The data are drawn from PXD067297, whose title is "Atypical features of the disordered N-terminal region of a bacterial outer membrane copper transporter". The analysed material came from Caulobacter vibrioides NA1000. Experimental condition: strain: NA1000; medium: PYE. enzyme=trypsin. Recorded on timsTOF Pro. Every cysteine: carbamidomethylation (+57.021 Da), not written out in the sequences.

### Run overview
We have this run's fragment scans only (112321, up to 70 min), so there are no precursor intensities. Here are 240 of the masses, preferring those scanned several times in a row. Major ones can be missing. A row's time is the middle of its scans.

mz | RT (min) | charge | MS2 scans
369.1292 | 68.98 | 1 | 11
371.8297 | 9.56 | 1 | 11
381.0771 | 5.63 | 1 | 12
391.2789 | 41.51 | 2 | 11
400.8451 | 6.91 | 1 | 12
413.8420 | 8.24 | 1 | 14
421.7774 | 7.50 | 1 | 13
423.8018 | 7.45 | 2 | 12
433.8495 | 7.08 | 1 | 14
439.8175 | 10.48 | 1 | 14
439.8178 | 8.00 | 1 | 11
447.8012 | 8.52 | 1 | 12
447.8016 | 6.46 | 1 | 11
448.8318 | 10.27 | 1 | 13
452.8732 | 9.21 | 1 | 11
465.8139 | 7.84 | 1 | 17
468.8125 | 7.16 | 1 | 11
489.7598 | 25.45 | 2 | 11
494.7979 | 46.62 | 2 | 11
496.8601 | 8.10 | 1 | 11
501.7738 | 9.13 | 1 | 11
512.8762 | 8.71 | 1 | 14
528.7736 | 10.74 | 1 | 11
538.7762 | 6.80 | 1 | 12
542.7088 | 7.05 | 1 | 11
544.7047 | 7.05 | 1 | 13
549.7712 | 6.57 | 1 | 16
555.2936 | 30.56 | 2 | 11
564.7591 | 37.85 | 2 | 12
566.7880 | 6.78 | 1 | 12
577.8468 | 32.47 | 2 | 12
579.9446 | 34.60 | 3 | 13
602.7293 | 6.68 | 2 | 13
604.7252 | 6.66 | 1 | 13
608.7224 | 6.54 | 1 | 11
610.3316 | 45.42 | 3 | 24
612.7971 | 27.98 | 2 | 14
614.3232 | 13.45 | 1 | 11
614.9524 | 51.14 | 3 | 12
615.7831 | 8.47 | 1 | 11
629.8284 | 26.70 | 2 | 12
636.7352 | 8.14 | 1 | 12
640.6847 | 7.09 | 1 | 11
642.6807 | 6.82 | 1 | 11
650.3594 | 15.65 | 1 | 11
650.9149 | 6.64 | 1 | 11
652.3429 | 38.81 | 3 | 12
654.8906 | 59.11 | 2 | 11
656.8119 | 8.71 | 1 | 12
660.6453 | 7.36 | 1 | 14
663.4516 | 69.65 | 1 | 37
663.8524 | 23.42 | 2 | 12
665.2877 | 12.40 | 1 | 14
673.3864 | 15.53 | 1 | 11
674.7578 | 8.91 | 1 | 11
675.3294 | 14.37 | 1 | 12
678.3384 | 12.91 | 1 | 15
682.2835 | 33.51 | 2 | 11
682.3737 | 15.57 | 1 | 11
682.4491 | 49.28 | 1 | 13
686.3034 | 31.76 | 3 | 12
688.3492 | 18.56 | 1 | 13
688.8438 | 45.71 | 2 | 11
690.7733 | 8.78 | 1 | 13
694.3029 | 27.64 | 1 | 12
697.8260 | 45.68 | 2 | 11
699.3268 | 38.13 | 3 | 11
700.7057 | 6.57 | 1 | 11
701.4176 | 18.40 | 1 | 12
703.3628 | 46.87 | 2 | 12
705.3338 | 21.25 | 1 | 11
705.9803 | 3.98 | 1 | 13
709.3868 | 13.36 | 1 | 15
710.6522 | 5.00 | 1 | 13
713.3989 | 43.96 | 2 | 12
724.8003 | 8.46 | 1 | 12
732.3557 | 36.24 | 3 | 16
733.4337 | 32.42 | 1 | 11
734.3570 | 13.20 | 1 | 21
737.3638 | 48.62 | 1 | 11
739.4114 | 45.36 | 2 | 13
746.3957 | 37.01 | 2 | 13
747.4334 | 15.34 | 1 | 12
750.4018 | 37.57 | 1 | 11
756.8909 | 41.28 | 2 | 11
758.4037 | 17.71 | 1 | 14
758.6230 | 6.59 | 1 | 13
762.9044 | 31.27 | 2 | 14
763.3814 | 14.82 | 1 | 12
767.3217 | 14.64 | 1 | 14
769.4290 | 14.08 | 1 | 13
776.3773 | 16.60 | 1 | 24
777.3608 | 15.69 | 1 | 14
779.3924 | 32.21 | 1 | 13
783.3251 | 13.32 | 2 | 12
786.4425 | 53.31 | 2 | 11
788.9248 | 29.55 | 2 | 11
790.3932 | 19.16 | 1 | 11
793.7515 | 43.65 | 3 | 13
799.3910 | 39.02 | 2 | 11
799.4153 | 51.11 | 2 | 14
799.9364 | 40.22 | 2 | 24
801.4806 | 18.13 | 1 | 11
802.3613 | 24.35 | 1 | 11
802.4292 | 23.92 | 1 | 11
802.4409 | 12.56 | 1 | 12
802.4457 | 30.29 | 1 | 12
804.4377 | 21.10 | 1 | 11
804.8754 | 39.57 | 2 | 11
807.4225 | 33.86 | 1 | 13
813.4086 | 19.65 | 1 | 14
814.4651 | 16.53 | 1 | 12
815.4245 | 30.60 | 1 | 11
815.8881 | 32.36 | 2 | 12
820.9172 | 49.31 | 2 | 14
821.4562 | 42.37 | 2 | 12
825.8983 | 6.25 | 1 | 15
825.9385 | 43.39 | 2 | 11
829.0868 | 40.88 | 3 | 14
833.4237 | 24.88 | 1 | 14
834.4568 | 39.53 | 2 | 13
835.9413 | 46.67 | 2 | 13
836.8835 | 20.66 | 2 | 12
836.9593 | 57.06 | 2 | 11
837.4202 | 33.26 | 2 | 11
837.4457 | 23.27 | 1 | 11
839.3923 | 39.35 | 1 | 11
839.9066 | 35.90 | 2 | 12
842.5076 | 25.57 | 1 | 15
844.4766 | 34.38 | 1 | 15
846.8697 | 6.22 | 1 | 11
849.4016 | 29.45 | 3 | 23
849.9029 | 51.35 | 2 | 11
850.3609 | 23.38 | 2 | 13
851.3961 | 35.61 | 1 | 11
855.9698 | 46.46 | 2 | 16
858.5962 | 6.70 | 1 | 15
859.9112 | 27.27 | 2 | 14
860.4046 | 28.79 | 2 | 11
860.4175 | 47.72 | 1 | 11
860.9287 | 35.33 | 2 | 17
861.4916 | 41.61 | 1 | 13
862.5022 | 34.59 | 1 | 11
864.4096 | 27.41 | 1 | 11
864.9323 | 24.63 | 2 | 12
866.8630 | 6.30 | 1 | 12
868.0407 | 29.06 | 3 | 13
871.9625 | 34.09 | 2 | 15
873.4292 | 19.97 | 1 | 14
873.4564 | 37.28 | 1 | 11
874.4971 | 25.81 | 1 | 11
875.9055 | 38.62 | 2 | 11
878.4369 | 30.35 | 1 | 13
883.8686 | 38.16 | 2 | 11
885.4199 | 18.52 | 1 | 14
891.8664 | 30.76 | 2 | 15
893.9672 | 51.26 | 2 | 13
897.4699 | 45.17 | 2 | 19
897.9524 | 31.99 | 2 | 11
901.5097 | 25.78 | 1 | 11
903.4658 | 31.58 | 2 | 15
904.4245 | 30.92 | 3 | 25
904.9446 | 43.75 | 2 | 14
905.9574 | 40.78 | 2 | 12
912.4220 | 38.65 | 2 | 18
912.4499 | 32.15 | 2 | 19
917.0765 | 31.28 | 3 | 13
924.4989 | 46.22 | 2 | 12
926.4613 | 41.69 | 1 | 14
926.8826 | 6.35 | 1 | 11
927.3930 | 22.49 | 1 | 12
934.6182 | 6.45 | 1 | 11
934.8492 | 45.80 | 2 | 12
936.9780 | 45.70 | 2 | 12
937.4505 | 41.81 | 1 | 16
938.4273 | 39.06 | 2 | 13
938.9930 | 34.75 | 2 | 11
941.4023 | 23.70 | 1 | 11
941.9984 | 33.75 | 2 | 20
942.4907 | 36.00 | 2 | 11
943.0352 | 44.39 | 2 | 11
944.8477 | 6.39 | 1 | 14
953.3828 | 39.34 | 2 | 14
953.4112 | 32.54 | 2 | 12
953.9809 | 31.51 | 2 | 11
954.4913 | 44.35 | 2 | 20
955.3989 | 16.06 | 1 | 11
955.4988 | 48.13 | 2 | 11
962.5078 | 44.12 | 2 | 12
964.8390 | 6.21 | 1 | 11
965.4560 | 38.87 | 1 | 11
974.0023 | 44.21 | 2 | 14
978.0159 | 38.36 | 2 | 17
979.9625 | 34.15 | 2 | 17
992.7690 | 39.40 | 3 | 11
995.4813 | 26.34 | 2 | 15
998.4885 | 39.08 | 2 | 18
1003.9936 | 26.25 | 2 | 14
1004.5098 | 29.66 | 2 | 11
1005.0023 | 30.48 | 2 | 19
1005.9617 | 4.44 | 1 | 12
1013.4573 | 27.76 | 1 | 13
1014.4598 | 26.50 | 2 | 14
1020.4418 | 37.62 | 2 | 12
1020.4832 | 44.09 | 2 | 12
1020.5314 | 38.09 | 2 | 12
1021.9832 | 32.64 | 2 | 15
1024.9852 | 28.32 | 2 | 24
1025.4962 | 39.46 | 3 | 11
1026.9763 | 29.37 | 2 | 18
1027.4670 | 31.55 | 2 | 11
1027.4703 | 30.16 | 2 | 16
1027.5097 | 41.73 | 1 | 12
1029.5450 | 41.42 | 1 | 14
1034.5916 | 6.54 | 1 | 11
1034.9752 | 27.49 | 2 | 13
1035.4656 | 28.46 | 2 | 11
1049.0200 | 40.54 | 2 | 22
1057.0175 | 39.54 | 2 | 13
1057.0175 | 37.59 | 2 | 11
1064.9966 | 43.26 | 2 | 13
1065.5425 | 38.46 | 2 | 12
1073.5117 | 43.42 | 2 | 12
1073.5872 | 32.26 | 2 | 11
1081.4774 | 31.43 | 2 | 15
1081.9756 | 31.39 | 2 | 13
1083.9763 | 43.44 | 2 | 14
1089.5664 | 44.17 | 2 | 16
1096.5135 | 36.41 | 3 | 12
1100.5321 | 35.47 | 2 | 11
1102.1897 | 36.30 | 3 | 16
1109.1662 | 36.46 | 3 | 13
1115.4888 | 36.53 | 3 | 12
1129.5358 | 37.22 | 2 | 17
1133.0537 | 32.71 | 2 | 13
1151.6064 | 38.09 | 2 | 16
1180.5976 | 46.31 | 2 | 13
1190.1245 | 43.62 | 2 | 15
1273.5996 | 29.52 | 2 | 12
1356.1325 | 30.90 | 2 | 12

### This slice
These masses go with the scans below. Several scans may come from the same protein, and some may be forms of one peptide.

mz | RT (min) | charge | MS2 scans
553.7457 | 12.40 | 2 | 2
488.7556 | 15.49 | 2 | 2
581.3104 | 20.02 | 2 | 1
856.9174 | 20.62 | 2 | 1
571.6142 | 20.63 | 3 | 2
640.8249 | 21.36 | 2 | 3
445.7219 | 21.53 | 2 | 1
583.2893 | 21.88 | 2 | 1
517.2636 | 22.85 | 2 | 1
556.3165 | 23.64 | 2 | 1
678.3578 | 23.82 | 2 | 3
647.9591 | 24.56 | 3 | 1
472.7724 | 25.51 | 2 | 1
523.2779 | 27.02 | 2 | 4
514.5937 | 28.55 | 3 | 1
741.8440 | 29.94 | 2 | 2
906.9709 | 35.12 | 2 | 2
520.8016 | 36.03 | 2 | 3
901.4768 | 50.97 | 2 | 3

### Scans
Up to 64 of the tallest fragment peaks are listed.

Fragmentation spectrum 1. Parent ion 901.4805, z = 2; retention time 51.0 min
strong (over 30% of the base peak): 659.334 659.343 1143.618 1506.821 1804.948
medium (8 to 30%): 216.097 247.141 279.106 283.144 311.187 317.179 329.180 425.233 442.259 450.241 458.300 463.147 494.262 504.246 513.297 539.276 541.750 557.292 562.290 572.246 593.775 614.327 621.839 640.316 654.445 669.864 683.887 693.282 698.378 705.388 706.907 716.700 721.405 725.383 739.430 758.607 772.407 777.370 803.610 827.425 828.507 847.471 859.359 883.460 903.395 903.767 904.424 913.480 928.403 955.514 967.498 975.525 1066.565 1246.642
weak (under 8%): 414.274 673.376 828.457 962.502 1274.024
Interpreted peaks:
y6+ 659.343
b11+ 1143.618
y8+ 827.425
b2+ 216.097
b3+ 329.180
b4+ 442.259
b5-H2O+ 539.276
y5+ 562.290
y12-H2O++ 614.327
b4-NH3+ 425.233
b9+ 975.525
b5+ 557.292
Rank 1: TNLIDPIHAPAPPAVFE [0.85]
From: ORF6N domain protein (CCNA_03466, A0A0H3CDC7)

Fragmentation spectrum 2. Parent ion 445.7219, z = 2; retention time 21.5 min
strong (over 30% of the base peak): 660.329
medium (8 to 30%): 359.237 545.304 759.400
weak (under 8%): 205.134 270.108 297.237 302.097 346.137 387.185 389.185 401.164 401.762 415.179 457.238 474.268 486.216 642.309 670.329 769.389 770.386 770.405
Interpreted peaks:
y6+ 660.329
y7+ 759.400
y5+ 545.304
y3+ 359.237
y6-H2O+ 642.309
y4+ 474.268
DAD internal 302.097
DADI internal 415.179
VDAD internal 401.164
y4-NH3+ 457.238
b3+ 346.137
Rank 1: MVDADIAR [0.99]
From: GDP-mannose 4,6-dehydratase (gmd, O85352)

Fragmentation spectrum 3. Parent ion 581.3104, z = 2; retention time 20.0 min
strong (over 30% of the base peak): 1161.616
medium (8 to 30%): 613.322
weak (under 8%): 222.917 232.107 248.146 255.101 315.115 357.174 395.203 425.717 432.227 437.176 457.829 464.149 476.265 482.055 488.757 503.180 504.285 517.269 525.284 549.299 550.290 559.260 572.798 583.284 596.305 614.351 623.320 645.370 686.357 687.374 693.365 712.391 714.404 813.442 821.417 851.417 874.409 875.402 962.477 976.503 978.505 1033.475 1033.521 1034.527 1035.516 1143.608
Interpreted peaks:
precursor+ 1161.616
y5+ 613.322
y7+ 813.442
precursor-NH3++ 572.798
y8+ 976.503
y4+ 476.265
y9++ 517.269
y8++ 488.757
y9+ iso1 1034.527
b4-H2O+ 432.227
y9+ 1033.521
TVHG internal 395.203
b5+ 549.299
b6+ 686.357
y5-NH3+ 596.305
b8+ 874.409
y6+ 712.391
Rank 1: KGYTVHGMLR [0.99]
From: GDP-mannose 4,6-dehydratase (gmd, O85352)

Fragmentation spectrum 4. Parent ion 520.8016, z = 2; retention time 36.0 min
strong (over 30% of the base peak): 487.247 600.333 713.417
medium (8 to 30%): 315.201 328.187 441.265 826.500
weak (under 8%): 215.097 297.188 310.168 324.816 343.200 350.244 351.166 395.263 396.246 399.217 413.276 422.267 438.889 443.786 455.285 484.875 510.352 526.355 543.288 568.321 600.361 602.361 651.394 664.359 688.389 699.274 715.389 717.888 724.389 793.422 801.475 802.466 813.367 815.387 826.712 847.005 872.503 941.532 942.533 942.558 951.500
Interpreted peaks:
y6+ 600.333
y7+ 713.417
y5+ 487.247
b3+ 328.187
y8+ 826.500
y3+ 315.201
b4+ 441.265
y9+ iso1 942.533
y9+ 941.532
y3-H2O+ 297.188
DLLL internal 455.285
a4+ 413.276
Rank 1: VDLLLGDPAK [0.99]
From: GDP-mannose 4,6-dehydratase (gmd, O85352)

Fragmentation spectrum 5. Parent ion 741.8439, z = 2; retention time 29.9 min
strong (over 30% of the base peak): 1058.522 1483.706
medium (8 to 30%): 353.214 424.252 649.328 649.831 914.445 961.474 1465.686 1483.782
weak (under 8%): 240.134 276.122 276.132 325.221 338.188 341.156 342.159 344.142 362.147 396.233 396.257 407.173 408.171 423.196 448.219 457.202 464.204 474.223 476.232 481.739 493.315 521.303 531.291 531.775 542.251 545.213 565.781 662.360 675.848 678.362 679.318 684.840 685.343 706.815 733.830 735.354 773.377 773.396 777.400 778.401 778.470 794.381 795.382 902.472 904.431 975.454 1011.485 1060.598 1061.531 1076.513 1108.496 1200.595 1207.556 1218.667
Interpreted peaks:
y9-H2O+ 1058.522
y10+ 1207.556
y8+ 975.454
y7+ 904.431
y4+ 531.291
b2+ 276.132
y9+ 1076.513
y6+ 773.396
b3+ 407.173
Rank 1: FQMTAMNQQLDR [0.99]
From: Phosphopantetheine adenylyltransferase (coaD, B8GVE7)

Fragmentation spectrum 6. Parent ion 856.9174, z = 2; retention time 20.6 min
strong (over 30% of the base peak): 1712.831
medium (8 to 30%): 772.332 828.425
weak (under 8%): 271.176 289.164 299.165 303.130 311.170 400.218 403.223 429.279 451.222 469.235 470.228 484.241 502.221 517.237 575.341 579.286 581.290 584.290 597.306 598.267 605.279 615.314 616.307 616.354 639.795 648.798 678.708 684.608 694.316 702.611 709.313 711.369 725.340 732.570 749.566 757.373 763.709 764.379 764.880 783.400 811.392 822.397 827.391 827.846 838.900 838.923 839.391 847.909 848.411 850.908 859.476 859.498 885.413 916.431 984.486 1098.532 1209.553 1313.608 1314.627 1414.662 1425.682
Interpreted peaks:
precursor+ 1712.831
y8+ 772.332
b8+ 828.425
y9+ 885.413
b4+ 400.218
y14+ 1414.662
y11+ 1098.532
y10+ 984.486
y13+ 1313.608
precursor-NH3++ 848.411
b6-H2O+ 597.306
b5-H2O+ 469.235
y3+ 289.164
y15++ iso1 764.880
b8-NH3+ 811.392
y6+ 598.267
y13-NH3++ 648.798
y10-NH3++ 484.241
b5-NH3+ 470.228
y15++ 764.379
y12-NH3+ 1209.553
y12-NH3++ 605.279
precursor-H2O++ 847.909
a3+ 271.176
b6+ 615.314
Rank 1: ANLTSQNVISSDGHGGR [0.99]
From: ORF6N domain protein (CCNA_03466, A0A0H3CDC7)

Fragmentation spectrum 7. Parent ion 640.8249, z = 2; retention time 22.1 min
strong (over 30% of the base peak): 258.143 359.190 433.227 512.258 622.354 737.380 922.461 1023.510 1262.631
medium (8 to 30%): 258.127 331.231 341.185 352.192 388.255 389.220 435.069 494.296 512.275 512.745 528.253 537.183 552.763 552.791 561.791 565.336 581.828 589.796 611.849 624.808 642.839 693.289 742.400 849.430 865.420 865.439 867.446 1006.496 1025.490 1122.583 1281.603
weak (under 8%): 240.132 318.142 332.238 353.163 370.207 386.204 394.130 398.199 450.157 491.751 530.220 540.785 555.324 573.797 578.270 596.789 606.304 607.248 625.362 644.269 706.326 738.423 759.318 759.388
Interpreted peaks:
y9+ 922.461
y10+ 1023.510
y7+ 737.380
y6+ 622.354
b3+ 258.143
b4+ 359.190
y10++ 512.258
y8++ 433.227
y4+ 494.296
y11++ 561.791
y8+ 865.439
y11-H2O++ 552.791
y5+ 565.336
b4-H2O+ 341.185
y3+ 331.231
y11+ 1122.583
b5-H2O+ 398.199
b3-H2O+ 240.132
VTGQ internal 386.204
Rank 1: TGVTGQDGAYLAK [0.99]
From: GDP-mannose 4,6-dehydratase (gmd, O85352)

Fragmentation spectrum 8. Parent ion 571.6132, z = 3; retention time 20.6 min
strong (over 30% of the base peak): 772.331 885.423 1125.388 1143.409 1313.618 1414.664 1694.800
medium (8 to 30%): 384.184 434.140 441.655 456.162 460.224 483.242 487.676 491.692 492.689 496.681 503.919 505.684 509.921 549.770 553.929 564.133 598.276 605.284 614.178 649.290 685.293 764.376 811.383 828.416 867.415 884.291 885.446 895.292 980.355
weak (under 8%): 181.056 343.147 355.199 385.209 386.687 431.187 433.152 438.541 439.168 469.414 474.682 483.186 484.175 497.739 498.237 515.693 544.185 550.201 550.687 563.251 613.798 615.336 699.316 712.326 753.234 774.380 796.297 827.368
The same neutral mass as scan 6, in a different charge state and at about the same time. Recurring here: that scan's b8+, y6+, y8+, y9+, y13+, y14+ and y15++.
Interpreted peaks:
y8+ 772.331
y13+ 1313.618
y14+ 1414.664
y9+ 885.423
y7+ 685.293
y5+ 483.242
y15++ 764.376
y12-NH3++ 605.284
y6+ 598.276
y9-H2O+ 867.415
b8-NH3+ 811.383
y15+++ 509.921
b8+ 828.416
y11++ 549.770
b7-NH3+ 712.326
TSQN internal 431.187
y12++ 613.798
y14-NH3++ 699.316
Rank 1: ANLTSQNVISSDGHGGR [0.99]
From: ORF6N domain protein (CCNA_03466, A0A0H3CDC7)

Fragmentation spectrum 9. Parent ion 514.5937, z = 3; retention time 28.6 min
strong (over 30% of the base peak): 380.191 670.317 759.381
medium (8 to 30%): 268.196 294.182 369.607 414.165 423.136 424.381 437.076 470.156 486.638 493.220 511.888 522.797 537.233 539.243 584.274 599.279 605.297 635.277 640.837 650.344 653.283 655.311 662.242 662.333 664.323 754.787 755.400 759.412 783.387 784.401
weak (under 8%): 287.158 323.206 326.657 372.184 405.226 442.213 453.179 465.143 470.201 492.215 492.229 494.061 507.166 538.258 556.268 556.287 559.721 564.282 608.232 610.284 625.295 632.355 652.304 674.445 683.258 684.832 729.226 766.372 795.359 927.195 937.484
Interpreted peaks:
y7+ 759.381
b7+ 670.317
y7++ 380.191
y6+ 662.333
y5+ 605.297
b7-NH3+ 653.283
b6-NH3+ 539.243
a8+ 755.400
b8+ 783.387
b7-H2O+ 652.304
b10+ 937.484
b7-H2O++ 326.657
b8-NH3+ 766.372
y4+ 492.229
b6-H2O+ 538.258
b6+ 556.268
Rank 1: KAPDGSNLPGLMDAR [0.90]
From: ORF6N domain protein (CCNA_03466, A0A0H3CDC7)

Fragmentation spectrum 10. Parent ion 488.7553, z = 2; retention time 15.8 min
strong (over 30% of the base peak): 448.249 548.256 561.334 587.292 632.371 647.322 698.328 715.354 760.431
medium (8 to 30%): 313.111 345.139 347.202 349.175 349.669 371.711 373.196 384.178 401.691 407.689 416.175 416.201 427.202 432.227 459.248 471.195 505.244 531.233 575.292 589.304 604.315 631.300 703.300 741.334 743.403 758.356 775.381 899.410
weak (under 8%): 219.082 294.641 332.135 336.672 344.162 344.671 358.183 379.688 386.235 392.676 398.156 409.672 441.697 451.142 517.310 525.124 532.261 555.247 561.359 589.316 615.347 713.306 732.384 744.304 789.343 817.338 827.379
Interpreted peaks:
y6+ 632.371
y4+ 448.249
y7+ 760.431
y5+ 561.334
b4+ 416.175
y7-NH3+ 743.403
y3+ 347.202
b3+ 345.139
y7-H2O++ 371.711
y6-NH3+ 615.347
Rank 1: SEQAITATR [0.99]
From: ORF6N domain protein (CCNA_03466, A0A0H3CDC7)

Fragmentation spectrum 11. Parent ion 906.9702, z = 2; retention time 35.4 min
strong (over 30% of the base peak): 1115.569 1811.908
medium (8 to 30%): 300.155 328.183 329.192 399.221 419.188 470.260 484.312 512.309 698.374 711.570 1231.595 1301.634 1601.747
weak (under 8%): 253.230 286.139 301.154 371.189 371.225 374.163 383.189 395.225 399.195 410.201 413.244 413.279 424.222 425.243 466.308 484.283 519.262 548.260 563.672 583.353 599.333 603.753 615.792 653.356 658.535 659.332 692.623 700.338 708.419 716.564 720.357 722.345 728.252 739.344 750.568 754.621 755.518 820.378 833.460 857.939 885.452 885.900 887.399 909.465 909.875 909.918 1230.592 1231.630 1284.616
Interpreted peaks:
y10+ 1115.569
b4+ 399.221
b5+ 512.309
a5+ 484.312
b3+ 328.183
y12+ 1301.634
b7+ 698.374
LDA internal 300.155
y3+ 419.188
y6+ 720.357
y11++ 615.792
b16++ 833.460
b6+ 583.353
y11+ 1230.592
y12-NH3+ 1284.616
Rank 1: VLDAIADPVAQTTVRDE [0.99]
From: ORF6N domain protein (CCNA_03466, A0A0H3CDC7)

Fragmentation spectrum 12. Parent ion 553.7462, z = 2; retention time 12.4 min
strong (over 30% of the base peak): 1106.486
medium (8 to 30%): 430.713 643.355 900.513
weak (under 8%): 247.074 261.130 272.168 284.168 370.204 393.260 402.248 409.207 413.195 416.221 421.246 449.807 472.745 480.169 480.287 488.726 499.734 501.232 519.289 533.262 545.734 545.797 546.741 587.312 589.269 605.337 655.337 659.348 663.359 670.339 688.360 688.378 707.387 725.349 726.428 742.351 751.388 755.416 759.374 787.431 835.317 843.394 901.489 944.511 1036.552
Interpreted peaks:
precursor+ 1106.486
y7++ 430.713
y6-NH3+ 742.351
y2+ 272.168
y7-NH3+ 843.394
y6+ 759.374
b2+ 247.074
b7+ 835.317
Rank 1: MDTDSERPR [0.90]
From: General stress protein GsiB (CCNA_01236, A0A0H3C7G4)

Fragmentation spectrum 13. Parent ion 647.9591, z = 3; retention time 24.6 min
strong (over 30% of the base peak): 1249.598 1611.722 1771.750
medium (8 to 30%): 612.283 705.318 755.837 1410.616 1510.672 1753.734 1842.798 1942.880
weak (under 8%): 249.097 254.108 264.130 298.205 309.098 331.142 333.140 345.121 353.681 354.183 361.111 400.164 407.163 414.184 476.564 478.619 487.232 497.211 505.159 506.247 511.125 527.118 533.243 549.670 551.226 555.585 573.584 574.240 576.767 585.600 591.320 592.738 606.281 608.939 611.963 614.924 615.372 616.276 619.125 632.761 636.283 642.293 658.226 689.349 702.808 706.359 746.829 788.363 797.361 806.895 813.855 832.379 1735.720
Interpreted peaks:
y14+ 1771.750
y13+ 1611.722
y10+ 1249.598
y12+ 1510.672
y15+ 1842.798
y12++ 755.837
y11++ 705.318
y14-H2O+ 1753.734
y5+ 706.359
b3+ 331.142
y9++ 576.767
b5+ 533.243
y5++ 353.681
y12-H2O++ 746.829
y13-H2O++ 797.361
b4-H2O+ 414.184
Rank 1: VACTTCPVTMDYRPDR [0.99]
From: Peptidase inhibitor, I78 family (CCNA_01765, A0A0H3CA92)

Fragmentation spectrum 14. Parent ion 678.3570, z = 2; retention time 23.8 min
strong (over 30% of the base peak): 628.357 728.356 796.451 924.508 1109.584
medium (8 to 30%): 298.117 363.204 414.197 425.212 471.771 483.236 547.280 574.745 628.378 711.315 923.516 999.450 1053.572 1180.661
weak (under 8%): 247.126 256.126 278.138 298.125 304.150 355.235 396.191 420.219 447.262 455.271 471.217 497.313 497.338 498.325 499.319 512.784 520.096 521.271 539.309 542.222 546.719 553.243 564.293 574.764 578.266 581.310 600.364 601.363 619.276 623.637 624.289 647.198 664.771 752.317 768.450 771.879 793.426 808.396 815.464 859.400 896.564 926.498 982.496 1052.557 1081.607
Interpreted peaks:
b6+ 628.357
b11+ 1109.584
y7+ 728.356
b9+ 924.508
b8+ 796.451
PAQQ internal 425.212
y4-H2O+ 414.197
b7++ 363.204
b5+ 497.313
y3+ 304.150
a8+ 768.450
a6+ 600.364
b10+ 1052.557
y8+ 859.400
y2+ 247.126
Rank 1: RVVAAMPAQQGVE [0.99]
From: Methyltransferase (CCNA_00554, A0A0H3C5R0)

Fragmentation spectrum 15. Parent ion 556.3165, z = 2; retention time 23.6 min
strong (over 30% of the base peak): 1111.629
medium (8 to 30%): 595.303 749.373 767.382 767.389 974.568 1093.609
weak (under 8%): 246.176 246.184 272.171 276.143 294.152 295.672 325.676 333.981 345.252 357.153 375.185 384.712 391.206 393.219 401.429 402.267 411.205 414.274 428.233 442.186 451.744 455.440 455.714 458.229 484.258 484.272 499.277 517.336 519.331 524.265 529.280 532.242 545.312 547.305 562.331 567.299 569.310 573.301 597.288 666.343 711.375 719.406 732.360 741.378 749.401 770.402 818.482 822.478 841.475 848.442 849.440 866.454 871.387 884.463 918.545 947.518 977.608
Interpreted peaks:
precursor+ 1111.629
y10+ 974.568
b8-H2O+ 749.373
b8+ 767.389
b6+ 595.303
b7+ 666.343
y8+ 818.482
y7+ 719.406
precursor-H2O++ 547.305
b8-H2O++ 375.185
y2+ 246.184
b3+ 294.152
y3+ 345.252
b4+ 393.219
b9-H2O+ 848.442
b9+ 866.454
y5+ 517.336
b3-H2O+ 276.143
b5+ 524.265
b10-H2O+ 947.518
Rank 1: HGVVMAATVVK [0.99]
From: ORF6N domain protein (CCNA_03466, A0A0H3CDC7)

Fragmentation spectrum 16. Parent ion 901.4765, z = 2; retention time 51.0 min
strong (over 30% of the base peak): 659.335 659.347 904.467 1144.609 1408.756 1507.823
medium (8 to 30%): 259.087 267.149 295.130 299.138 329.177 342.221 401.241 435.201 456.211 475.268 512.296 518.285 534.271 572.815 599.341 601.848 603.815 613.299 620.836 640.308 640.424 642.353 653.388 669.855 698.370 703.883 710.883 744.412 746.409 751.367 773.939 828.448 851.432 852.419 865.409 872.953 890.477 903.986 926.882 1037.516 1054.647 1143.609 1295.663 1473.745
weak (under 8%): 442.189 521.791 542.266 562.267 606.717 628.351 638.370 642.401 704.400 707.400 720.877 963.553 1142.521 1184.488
Interpreted peaks: nothing assigned
Rank 1: unidentified

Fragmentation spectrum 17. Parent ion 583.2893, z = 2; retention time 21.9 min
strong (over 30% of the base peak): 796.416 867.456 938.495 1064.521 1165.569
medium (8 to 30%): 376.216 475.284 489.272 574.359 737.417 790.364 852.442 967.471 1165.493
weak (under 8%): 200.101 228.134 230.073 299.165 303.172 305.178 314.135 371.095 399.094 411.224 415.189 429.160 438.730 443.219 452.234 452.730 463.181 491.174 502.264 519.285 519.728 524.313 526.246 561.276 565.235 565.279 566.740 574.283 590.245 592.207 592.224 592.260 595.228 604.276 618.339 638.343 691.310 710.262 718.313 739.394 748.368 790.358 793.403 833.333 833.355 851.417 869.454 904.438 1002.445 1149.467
Interpreted peaks:
precursor+ 1165.569
y10+ 1064.521
y5+ 475.284
y7+ 737.417
y9+ 967.471
b7+ 790.364
y8+ 852.442
y6+ 574.359
y4+ 376.216
precursor-H2O++ 574.283
PDDY internal 491.174
b4+ 429.160
PDDYV internal 590.245
b3+ 314.135
y3+ 305.178
b5+ 592.224
Rank 1: TPDDYVVATGK [0.99]
From: GDP-mannose 4,6-dehydratase (gmd, O85352)

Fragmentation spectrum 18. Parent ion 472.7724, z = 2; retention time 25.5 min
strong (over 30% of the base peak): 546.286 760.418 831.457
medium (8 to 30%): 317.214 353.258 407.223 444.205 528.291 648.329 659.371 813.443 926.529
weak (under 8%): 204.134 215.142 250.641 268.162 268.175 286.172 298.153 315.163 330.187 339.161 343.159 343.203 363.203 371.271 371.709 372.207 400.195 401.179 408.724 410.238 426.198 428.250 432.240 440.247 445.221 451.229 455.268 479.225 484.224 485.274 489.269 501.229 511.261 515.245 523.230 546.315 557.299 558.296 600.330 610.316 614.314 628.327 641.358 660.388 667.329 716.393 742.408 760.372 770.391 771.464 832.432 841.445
Interpreted peaks:
y8+ 760.418
y6+ 546.286
y9+ 831.457
y7+ 659.371
y9-H2O+ 813.443
y3+ 317.214
y9-H2O++ 407.223
b3-H2O+ 268.162
b7-H2O+ 610.316
y8-H2O+ 742.408
LGGD internal 343.159
b3+ 286.172
y5+ 489.269
a7+ 600.330
y7-H2O+ 641.358
y8-NH3++ 372.207
y8-H2O++ 371.709
y2+ 204.134
y4+ 432.240
b7+ 628.327
y7++ 330.187
Rank 1: IATLGGDIGK [0.99]
From: Phosphopantetheine adenylyltransferase (coaD, B8GVE7)

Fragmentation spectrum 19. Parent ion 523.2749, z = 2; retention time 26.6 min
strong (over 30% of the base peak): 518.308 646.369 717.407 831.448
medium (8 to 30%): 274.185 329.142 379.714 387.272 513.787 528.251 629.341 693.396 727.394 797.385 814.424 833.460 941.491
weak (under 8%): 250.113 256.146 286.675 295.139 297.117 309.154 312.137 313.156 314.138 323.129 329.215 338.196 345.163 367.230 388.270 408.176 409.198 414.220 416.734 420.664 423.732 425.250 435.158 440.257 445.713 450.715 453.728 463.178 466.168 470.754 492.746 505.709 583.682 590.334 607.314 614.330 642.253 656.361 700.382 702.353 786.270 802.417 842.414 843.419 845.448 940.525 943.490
Interpreted peaks:
y7+ 831.448
y4+ 518.308
y5+ 646.369
y6+ 717.407
y7-NH3+ 814.424
b3+ 329.142
y2+ 274.185
y5-NH3+ 629.341
b5+ 528.251
y3+ 387.272
y6-NH3+ 700.382
b6-NH3+ 642.253
Rank 1: DVNAQMIVR [0.99]
From: Phosphopantetheine adenylyltransferase (coaD, B8GVE7)

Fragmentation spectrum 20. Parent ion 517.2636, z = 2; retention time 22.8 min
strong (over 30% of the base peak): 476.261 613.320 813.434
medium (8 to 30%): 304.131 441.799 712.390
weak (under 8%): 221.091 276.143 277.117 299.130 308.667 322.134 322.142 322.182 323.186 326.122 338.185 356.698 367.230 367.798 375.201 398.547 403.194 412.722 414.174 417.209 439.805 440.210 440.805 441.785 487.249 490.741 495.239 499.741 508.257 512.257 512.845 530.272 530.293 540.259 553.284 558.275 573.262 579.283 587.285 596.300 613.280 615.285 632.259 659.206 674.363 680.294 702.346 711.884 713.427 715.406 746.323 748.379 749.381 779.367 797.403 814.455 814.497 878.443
Against scan 3, this peptide measures about 128.09 Da lighter. Recurring here: that scan's y4+, y5+, y6+ and y7+. Moved by the same mass: scan 3's b8+ to 746.323 (b7+ here).
Interpreted peaks:
y5+ 613.320
y4+ 476.261
y7+ 813.434
y6+ 712.390
b3-H2O+ 304.131
y6++ 356.698
precursor-H2O++ 508.257
y5-NH3+ 596.300
b3+ 322.142
b5-H2O+ 540.259
b7+ 746.323
b2+ 221.091
b4-H2O+ 403.194
b6+ 615.285
Rank 1: GYTVHGMLR [0.99]
From: GDP-mannose 4,6-dehydratase (gmd, O85352)

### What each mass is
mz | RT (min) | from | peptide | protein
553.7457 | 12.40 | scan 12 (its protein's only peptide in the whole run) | MDTDSERPR | General stress protein GsiB (A0A0H3C7G4) (rests on one peptide)
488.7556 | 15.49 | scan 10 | SEQAITATR | ORF6N domain protein (A0A0H3CDC7)
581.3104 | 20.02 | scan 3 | KGYTVHGMLR | gmd
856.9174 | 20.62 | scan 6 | ANLTSQNVISSDGHGGR | ORF6N domain protein (A0A0H3CDC7)
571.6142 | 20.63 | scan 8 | ANLTSQNVISSDGHGGR | ORF6N domain protein (A0A0H3CDC7)
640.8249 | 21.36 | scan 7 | TGVTGQDGAYLAK | gmd
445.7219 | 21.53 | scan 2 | MVDADIAR | gmd
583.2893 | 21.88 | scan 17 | TPDDYVVATGK | gmd
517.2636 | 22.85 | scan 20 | GYTVHGMLR | gmd
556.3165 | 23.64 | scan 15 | HGVVMAATVVK | ORF6N domain protein (A0A0H3CDC7)
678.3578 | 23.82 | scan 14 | RVVAAMPAQQGVE | Methyltransferase (A0A0H3C5R0)
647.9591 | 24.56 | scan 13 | VACTTCPVTMDYRPDR | Peptidase inhibitor, I78 family (A0A0H3CA92)
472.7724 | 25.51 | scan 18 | IATLGGDIGK | coaD
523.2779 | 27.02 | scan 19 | DVNAQMIVR | coaD
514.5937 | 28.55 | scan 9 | KAPDGSNLPGLMDAR | ORF6N domain protein (A0A0H3CDC7)
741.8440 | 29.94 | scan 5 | FQMTAMNQQLDR | coaD
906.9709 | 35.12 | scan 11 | VLDAIADPVAQTTVRDE | ORF6N domain protein (A0A0H3CDC7)
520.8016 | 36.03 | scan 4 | VDLLLGDPAK | gmd
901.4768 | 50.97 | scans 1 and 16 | TNLIDPIHAPAPPAVFE | ORF6N domain protein (A0A0H3CDC7)

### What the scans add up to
- Scans 1, 6, 8, 9, 10, 11 and 15: 6 peptides of ORF6N domain protein (CCNA_03466, A0A0H3CDC7). These scans cover residues 2-18, 65-81, 91-110, 122-136 and 160-176 of its 267 residues.
- Scans 2, 3, 4, 7, 17 and 20: 6 peptides of GDP-mannose 4,6-dehydratase (gmd, O85352). These scans cover residues 8-20, 25-34, 240-250, 285-294 and 314-321 of its 325 residues.
- Scans 5, 18 and 19: 3 peptides of Phosphopantetheine adenylyltransferase (coaD, B8GVE7). These scans cover residues 82-90, 102-113 and 137-146 of its 163 residues.